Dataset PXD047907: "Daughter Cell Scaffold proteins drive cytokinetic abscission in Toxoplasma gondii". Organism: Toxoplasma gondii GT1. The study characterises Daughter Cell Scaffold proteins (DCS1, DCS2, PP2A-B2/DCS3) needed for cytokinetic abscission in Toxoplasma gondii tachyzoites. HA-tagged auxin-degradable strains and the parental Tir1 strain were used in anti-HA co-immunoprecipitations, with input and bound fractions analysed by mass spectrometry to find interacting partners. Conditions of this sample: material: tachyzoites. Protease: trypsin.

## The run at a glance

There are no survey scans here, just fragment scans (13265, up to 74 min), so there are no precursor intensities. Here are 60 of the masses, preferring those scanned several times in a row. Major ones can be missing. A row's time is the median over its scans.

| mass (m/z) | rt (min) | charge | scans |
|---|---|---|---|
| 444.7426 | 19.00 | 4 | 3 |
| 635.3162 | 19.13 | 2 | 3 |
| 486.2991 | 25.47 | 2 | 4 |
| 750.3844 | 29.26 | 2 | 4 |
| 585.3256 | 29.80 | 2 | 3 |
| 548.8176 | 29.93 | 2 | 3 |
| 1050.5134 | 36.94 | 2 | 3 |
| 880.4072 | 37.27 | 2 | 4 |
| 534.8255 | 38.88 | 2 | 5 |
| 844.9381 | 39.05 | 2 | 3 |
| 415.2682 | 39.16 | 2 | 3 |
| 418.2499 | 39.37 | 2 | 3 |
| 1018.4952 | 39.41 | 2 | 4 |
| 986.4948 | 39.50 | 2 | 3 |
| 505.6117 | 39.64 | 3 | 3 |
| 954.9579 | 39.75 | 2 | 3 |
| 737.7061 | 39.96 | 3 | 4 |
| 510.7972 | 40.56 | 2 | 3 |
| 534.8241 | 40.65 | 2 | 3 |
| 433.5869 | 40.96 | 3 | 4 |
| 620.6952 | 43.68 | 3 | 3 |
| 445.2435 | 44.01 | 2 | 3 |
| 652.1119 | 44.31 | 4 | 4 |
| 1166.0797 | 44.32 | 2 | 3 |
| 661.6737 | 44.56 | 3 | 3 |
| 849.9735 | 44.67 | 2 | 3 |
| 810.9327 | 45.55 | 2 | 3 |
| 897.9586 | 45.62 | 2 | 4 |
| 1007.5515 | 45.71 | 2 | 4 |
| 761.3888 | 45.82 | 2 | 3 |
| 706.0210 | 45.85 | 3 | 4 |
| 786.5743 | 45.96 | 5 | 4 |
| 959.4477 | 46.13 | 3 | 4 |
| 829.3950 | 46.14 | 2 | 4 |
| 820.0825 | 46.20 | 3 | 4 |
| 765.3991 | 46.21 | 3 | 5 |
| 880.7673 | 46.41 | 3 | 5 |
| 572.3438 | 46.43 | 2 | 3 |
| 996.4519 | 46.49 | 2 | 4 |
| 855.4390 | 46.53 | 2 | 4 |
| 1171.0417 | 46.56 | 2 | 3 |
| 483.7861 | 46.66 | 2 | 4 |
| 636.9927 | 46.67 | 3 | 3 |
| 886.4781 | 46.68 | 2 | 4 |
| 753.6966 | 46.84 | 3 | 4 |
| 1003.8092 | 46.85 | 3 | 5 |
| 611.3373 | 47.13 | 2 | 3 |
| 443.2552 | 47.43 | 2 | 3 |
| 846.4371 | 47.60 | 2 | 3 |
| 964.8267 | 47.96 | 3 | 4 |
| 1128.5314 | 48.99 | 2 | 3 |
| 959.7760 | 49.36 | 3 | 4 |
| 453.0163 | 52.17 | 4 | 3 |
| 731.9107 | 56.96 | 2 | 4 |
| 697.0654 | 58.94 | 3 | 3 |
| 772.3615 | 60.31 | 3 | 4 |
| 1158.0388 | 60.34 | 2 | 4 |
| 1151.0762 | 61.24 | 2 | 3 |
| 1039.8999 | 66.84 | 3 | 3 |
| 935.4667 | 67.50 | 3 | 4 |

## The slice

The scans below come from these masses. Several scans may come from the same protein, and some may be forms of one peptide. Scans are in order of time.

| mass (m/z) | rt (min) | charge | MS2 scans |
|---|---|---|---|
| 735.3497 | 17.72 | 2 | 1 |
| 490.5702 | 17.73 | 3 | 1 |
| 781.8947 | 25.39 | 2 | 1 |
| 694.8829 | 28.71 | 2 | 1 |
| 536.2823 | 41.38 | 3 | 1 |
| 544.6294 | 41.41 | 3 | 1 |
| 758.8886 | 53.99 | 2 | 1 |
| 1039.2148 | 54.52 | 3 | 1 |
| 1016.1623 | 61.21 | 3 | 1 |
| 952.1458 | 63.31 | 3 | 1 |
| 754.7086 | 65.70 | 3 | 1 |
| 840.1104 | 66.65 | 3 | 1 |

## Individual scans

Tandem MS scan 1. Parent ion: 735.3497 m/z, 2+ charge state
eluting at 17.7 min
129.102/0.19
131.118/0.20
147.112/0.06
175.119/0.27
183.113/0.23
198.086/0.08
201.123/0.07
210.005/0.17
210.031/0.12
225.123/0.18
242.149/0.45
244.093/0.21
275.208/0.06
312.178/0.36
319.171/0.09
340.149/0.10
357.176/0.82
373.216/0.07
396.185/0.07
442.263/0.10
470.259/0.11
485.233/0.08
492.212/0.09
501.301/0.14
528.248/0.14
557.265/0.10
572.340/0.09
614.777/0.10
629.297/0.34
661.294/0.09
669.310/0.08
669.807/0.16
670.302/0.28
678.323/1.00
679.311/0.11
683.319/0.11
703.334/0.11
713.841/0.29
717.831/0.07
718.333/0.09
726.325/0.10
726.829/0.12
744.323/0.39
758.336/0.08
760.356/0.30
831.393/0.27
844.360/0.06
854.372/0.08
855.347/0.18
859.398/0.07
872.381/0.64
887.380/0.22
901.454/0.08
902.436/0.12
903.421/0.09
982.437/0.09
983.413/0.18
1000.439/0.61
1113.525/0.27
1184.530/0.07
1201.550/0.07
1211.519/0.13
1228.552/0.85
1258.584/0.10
Candidate peptides:
1. IQDLQQDTSEHR 0.99
Fragment assignments:
175.12	y1
225.12	b2-NH3
242.15	b2
244.09	int. QD
312.18	y2
340.15	b3-NH3
357.18	b3
442.26	a4
470.26	b4
485.23	int. QDLQ
492.21	y8-NH3^2
528.25	y4
557.27	y9^2
614.78	y10^2
629.30	y5
669.81	y11-H2O^2
670.30	y11-NH3^2
726.83	precursor-NH3^2
744.32	y6
854.37	y7-H2O
855.35	y7-NH3
872.38	y7
982.44	y8-H2O
983.41	y8-NH3
1000.44	y8
1113.53	y9
1211.52	y10-NH3
1228.55	y10

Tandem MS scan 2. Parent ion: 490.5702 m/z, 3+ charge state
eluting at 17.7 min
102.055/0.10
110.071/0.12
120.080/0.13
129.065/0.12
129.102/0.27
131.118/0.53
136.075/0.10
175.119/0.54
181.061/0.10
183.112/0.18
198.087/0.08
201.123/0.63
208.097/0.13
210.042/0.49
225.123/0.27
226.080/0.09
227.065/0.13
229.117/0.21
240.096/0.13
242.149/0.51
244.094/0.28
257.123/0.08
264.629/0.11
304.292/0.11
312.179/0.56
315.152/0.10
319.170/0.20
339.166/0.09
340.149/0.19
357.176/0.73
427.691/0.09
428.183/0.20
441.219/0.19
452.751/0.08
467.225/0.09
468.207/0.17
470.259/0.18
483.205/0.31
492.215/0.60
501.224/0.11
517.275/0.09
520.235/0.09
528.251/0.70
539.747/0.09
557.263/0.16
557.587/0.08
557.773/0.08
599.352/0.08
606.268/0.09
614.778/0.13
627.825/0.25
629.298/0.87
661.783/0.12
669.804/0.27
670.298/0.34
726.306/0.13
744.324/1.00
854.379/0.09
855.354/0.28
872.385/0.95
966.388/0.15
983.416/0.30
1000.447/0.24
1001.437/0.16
The same neutral mass as scan 1, in a different charge state and at about the same time. Shared peaks include that scan's y2, y4, y5, y6, y7, y8, y9^2 and y10^2.
Candidate peptides:
1. IQDLQQDTSEHR 0.99
Fragment assignments:
102.06	imm. E
110.07	imm. H
175.12	y1
201.12	int. DL-CO
225.12	b2-NH3
229.12	int. DL
242.15	b2
244.09	int. QD
257.12	int. QQ
264.63	y4^2
312.18	y2
315.15	y5^2
339.17	b3-H2O
340.15	b3-NH3
357.18	b3
427.69	y7-H2O^2
428.18	y7-NH3^2
441.22	y3
470.26	b4
492.22	y8-NH3^2
528.25	y4
557.26	y9^2
606.27	y10-NH3^2
614.78	y10^2
629.30	y5
669.80	y11-H2O^2
670.30	y11-NH3^2
744.32	y6
854.38	y7-H2O
855.35	y7-NH3
872.39	y7
983.42	y8-NH3
1000.45	y8

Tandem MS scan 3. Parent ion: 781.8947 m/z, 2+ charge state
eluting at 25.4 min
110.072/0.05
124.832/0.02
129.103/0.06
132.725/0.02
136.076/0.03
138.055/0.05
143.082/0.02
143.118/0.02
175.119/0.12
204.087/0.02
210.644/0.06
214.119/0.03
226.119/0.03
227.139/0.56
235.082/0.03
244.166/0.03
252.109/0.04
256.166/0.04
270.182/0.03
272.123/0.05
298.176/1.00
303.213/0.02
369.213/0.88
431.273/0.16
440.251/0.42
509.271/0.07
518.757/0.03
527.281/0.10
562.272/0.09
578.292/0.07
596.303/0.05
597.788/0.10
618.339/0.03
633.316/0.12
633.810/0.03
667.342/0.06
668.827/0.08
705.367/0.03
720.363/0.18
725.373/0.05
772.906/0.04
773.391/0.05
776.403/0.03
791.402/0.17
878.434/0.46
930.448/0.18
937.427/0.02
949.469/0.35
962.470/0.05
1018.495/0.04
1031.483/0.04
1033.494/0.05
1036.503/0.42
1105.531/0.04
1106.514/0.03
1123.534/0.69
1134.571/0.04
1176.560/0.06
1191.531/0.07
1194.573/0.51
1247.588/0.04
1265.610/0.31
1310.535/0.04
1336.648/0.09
Candidate peptides:
1. [Acetyl]-ALAAASSASASSDQKR 0.99
Fragment assignments:
143.08	int. AA
175.12	y1
214.12	int. AAA
227.14	b2
256.17	int. LAA
270.18	a3
298.18	b3
303.21	y2
369.21	b4
431.27	y3
440.25	b5
509.27	b6-H2O
518.76	y10^2
527.28	b6
562.27	y11^2
596.30	b7-H2O
597.79	y12^2
667.34	b8-H2O
668.83	y14^2
720.36	y6
725.37	y15^2
791.40	y7
878.43	y8
930.45	b11
949.47	y9
1018.50	y10-H2O
1036.50	y10
1105.53	y11-H2O
1106.51	y11-NH3
1123.53	y11
1176.56	y12-H2O
1194.57	y12
1247.59	y13-H2O
1265.61	y13
1336.65	y14

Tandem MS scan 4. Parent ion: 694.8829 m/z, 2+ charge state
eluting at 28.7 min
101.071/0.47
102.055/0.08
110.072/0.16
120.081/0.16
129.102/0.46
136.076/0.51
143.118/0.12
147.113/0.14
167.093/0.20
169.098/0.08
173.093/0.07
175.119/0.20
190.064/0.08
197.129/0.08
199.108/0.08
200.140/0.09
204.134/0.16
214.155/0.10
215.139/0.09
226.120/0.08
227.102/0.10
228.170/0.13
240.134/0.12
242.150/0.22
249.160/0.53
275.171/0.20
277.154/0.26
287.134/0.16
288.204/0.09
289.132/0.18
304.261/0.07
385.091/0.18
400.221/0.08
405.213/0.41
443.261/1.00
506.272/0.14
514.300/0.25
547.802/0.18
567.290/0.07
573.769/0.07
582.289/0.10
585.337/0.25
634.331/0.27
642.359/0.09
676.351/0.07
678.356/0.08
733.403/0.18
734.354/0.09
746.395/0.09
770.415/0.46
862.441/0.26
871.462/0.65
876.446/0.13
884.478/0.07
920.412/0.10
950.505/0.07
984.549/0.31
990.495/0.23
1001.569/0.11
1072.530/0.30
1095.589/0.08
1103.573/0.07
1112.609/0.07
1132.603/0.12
Candidate peptides:
1. YLQLTGQAAPAAGK 0.99
Fragment assignments:
101.07	imm. Q
129.10	y1-H2O
136.08	imm. Y
147.11	y1
169.10	int. AP
197.13	int. LT-H2O
204.13	y2
214.16	int. LQ-CO
215.14	int. LT
240.13	int. AAP
242.15	int. LQ
249.16	a2
275.17	y3
277.15	b2
287.13	int. TGQ
400.22	int. QLTG
405.21	b3
443.26	y5
514.30	y6
547.80	y12-H2O^2
585.34	y7
770.42	y9
871.46	y10
984.55	y11
1095.59	y12-NH3
1112.61	y12

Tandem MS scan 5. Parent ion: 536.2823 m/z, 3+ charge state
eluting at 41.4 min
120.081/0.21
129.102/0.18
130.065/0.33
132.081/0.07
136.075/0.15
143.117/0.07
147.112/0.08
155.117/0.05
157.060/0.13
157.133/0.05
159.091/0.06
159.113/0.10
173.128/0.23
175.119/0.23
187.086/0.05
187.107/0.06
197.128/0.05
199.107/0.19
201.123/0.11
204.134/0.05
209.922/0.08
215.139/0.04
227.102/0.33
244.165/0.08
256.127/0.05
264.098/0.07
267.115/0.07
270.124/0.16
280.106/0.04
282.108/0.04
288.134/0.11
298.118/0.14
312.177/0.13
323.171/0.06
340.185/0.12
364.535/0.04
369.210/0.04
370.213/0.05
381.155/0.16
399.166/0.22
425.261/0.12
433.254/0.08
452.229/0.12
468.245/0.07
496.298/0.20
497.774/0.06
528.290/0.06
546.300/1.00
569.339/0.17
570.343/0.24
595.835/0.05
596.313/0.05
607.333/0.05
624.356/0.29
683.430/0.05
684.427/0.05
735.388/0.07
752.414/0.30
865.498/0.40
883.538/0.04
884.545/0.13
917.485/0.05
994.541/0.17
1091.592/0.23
Candidate peptides:
1. EWTVPELQQALHR 0.99
Fragment assignments:
159.09	imm. W
173.13	int. TV-CO
175.12	y1
197.13	int. VP
199.11	int. PE-CO
201.12	int. TV
227.10	int. PE
288.13	a2
298.12	b2-H2O
312.18	y2
340.19	int. PEL
399.17	b3-H2O
425.26	y3
433.25	y7^2
468.25	int. PELQ
496.30	y4
497.77	y8^2
546.30	y9^2
595.84	y10^2
607.33	y5-NH3
624.36	y5
735.39	y6-NH3
752.41	y6
865.50	y7
994.54	y8
1091.59	y9

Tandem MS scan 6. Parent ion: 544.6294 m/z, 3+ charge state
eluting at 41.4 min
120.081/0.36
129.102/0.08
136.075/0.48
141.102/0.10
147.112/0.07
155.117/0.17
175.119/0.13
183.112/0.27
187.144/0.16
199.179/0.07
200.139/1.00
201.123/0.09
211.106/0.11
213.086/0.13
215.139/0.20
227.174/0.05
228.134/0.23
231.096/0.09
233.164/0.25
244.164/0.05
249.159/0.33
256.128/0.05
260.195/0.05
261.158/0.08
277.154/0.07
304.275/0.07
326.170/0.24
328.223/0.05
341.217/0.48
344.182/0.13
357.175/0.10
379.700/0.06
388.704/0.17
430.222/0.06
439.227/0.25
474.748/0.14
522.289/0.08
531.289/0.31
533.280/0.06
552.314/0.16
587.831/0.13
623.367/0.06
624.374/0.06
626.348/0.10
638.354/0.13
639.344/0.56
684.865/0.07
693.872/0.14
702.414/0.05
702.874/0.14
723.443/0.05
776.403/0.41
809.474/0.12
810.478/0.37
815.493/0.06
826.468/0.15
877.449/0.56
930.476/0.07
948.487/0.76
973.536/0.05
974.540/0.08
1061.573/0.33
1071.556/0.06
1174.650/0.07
Candidate peptides:
1. NLETLLATHSLYTR 0.99
Fragment assignments:
136.08	imm. Y
175.12	y1
183.11	int. SL-H2O
187.14	int. TL-CO
199.18	int. LL-CO
200.14	a2
201.12	int. SL
211.11	b2-NH3
213.09	int. ET-H2O
215.14	int. TL
227.17	int. LL
228.13	b2
231.10	int. ET
249.16	int. LY-CO
277.15	int. LY
326.17	int. LET-H2O
328.22	int. TLL
344.18	int. LET
357.18	b3
379.70	y6-H2O^2
388.70	y6^2
430.22	y7-H2O^2
439.23	y3
474.75	y8^2
522.29	y9-H2O^2
531.29	y9^2
552.31	y4
587.83	y10^2
638.35	y11^2
639.34	y5
693.87	y12-H2O^2
702.87	y12^2
776.40	y6
877.45	y7
930.48	y8-H2O
948.49	y8
1061.57	y9
1174.65	y10

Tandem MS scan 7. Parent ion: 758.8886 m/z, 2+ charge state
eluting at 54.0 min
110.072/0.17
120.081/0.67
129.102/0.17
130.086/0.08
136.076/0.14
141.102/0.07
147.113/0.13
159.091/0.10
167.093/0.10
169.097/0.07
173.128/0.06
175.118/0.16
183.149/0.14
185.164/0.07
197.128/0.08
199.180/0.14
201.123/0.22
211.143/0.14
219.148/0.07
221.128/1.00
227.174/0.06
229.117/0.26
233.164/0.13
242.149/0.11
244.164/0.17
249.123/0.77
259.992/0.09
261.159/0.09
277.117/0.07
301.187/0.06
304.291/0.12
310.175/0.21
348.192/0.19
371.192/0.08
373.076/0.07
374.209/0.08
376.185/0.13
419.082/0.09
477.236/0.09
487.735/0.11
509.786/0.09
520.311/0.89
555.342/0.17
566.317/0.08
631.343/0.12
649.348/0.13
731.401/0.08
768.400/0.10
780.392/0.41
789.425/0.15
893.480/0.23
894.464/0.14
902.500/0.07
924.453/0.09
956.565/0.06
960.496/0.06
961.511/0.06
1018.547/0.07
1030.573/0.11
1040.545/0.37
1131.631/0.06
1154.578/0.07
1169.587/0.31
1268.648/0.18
Candidate peptides:
1. TFVEFIMEPLYK 0.99
Fragment assignments:
120.08	imm. F
129.10	y1-H2O
130.09	y1-NH3
136.08	imm. Y
147.11	y1
183.15	int. PL-CO
201.12	int. VE-CO
211.14	int. PL
221.13	a2
229.12	int. VE
233.16	int. FI-CO
249.12	b2
261.16	int. FI
277.12	int. EF
310.18	y2
348.19	b3
374.21	int. PLY
376.19	int. FVE
477.24	b4
520.31	y4
631.34	y5-H2O
649.35	y5
780.39	y6
893.48	y7
1040.55	y8
1169.59	y9
1268.65	y10

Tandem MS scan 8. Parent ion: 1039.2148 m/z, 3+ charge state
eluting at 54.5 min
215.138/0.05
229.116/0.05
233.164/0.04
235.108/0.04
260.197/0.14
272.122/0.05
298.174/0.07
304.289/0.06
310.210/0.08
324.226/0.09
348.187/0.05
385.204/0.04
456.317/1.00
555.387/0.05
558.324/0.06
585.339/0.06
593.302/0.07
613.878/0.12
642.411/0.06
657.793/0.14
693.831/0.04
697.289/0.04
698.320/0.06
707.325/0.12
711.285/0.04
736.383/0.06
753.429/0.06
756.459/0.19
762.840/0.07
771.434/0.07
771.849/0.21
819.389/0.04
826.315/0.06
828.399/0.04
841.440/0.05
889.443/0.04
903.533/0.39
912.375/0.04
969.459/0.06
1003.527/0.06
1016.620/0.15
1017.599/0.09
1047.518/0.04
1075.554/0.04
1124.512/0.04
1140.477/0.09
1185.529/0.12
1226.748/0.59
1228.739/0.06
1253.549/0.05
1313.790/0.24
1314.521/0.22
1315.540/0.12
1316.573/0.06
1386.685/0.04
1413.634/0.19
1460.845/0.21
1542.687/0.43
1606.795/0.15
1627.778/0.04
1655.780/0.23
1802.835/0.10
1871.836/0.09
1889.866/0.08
Candidate peptides:
1. TSTITNVDHSEEVEIFSPLLFNSVPVIK 0.99
Fragment assignments:
215.14	int. TI
229.12	int. EV
235.11	int. FS
260.20	y2
272.12	b3-H2O
298.17	int. SPL
310.21	int. PVI
324.23	int. PLL
385.20	b4-H2O
456.32	y4
555.39	y5
585.34	int. PLLFN
613.88	y11^2
642.41	y6
657.79	b12^2
698.32	b13-H2O^2
707.33	b13^2
756.46	y7
762.84	b14-H2O^2
771.85	b14^2
819.39	b15-H2O^2
828.40	b15^2
903.53	y8
969.46	b9
1016.62	y9
1185.53	b11
1226.75	y11
1313.79	y12
1413.63	b13
1460.85	y13
1542.69	b14
1627.78	a15
1655.78	b15
1802.84	b16
1871.84	b17-H2O
1889.87	b17

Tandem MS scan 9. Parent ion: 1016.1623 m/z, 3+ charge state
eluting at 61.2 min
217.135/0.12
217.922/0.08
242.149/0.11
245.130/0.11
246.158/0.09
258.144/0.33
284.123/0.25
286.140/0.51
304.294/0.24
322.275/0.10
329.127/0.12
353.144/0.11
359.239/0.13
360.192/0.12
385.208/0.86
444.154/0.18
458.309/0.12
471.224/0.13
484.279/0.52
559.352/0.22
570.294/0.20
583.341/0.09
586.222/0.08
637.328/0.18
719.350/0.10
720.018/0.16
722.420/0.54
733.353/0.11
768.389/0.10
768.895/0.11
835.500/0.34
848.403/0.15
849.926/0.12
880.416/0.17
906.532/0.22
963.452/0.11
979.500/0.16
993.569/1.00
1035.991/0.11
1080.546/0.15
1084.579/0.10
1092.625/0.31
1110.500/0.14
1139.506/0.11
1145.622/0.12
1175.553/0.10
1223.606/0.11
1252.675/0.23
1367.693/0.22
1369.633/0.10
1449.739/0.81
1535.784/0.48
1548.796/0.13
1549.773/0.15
Candidate peptides:
1. LMEPVYFTEIQC[Carbamidomethyl]PADC[Carbamidomethyl]VSAIYTVLAR 0.99
Fragment assignments:
217.14	a2
242.15	int. IQ
245.13	b2
246.16	y2
258.14	int. VSA
284.12	int. PAD
329.13	int. C[Carbamidomethyl]PA
359.24	y3
360.19	int. PVY
444.15	int. C[Carbamidomethyl]PAD
458.31	y4
471.22	b4
559.35	y5
570.29	b5
722.42	y6
733.35	b6
768.39	y14^2
768.90	y14^2 13C
835.50	y7
848.40	y15^2
880.42	b7
906.53	y8
963.45	b8-H2O
993.57	y9
1092.63	y10
1110.50	b9
1223.61	b10
1252.68	y11
1367.69	y12
1535.78	y14

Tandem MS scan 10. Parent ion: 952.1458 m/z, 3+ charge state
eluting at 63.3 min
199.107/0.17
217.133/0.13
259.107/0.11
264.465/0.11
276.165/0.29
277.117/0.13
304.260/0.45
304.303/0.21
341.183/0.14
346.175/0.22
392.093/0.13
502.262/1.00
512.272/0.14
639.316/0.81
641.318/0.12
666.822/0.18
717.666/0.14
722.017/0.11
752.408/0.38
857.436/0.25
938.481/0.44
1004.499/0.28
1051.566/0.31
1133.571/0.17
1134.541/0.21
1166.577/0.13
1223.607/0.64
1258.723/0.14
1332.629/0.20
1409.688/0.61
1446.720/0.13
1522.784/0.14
Candidate peptides:
1. TPFPSVEVFEQALWGDLWIHPETR 0.99
Fragment assignments:
199.11	b2
259.11	int. FE-H2O
276.17	y2
277.12	int. FE
346.18	b3
502.26	y4
512.27	int. PSVEV
639.32	y5
752.41	y6
857.44	b8
938.48	y7
1004.50	b9
1051.57	y8
1133.57	b10
1166.58	y9
1223.61	y10
1332.63	b12
1409.69	y11
1522.78	y12

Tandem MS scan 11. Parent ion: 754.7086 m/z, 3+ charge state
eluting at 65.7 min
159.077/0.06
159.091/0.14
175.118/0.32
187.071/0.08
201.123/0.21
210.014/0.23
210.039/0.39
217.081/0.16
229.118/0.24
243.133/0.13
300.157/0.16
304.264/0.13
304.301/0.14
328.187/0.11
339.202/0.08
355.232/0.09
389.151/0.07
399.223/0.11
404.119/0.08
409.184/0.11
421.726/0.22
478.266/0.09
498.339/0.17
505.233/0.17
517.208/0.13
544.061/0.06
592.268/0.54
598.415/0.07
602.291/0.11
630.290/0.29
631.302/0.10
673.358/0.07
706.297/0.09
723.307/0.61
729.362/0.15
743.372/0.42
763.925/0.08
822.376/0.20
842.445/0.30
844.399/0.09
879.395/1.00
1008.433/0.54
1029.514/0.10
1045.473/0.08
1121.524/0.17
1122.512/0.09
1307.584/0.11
Candidate peptides:
1. LC[Carbamidomethyl]DGAIIVIDALEGVMSNTDR 0.98
Fragment assignments:
159.08	int. DA-CO
175.12	y1
187.07	int. DA
201.12	int. ID-CO
217.08	int. TD
229.12	int. ID
243.13	int. LE
300.16	int. IDA
328.19	int. VID
355.23	int. GAII
389.15	b3
399.22	int. VIDA
505.23	y4
517.21	b5
592.27	y5
602.29	a6
630.29	b6
723.31	y6
743.37	b7
822.38	y7
842.45	b8
879.40	y8
1008.43	y9
1121.52	y10
1307.58	y12

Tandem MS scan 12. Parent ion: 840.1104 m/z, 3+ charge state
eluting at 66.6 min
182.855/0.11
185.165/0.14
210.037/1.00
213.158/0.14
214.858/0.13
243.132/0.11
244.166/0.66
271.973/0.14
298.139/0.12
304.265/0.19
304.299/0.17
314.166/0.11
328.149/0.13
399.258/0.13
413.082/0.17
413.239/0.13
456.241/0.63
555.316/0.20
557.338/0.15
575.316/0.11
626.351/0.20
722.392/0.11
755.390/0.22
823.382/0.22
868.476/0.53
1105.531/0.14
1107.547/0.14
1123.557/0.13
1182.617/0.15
Candidate peptides:
1. VLSQFFGDASALVDTVIEAVPDPK 0.90
Fragment assignments:
185.17	a2
213.16	b2
243.13	int. IE
244.17	y2
413.24	int. VIEA
456.24	y4
555.32	y5
575.32	b5
626.35	y6
722.39	b6
755.39	y7
868.48	y8
1105.53	b11-H2O
1123.56	b11

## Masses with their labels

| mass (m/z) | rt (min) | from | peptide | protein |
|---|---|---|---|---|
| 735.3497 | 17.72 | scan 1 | IQDLQQDTSEHR | Prefoldin subunit protein (A0A125YPK4) |
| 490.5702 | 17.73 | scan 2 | IQDLQQDTSEHR | Prefoldin subunit protein (A0A125YPK4) |
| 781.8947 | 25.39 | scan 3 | [Acetyl]-ALAAASSASASSDQKR | Prefoldin subunit protein (A0A125YPK4) |
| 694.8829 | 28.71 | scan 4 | YLQLTGQAAPAAGK | Prefoldin subunit protein (A0A125YPK4) |
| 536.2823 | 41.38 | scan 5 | EWTVPELQQALHR | Prefoldin subunit protein (A0A125YPK4) |
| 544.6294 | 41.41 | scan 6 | NLETLLATHSLYTR | Prefoldin subunit protein (A0A125YPK4) |
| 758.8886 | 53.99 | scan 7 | TFVEFIMEPLYK | Elongation factor 2 family protein (S7UP08) |
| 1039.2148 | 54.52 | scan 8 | TSTITNVDHSEEVEIFSPLLFNSVPVIK | Elongation factor 2 family protein (S7UP08) |
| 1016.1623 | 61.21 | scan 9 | LMEPVYFTEIQC[Carbamidomethyl]PADC[Carbamidomethyl]VSAIYTVLAR | Elongation factor 2 family protein (S7UP08) |
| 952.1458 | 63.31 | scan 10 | TPFPSVEVFEQALWGDLWIHPETR | Elongation factor 2 family protein (S7UP08) |
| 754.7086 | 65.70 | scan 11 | LC[Carbamidomethyl]DGAIIVIDALEGVMSNTDR | Elongation factor 2 family protein (S7UP08) |
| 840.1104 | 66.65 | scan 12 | VLSQFFGDASALVDTVIEAVPDPK | Elongation factor 2 family protein (S7UP08) |

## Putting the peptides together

- Scans 1, 2, 3, 4, 5 and 6: 5 peptides of Prefoldin subunit protein (TGGT1_293580, A0A125YPK4). These scans cover residues 2-17, 33-45, 57-68, 120-133 and 135-148 of its 170 residues.
- Scans 7, 8, 9, 10, 11 and 12: 6 peptides of Elongation factor 2 family protein (TGGT1_286080, S7UP08). These scans cover residues 232-252, 368-391, 405-416, 456-479, 601-628 and 866-891 of its 1008 residues.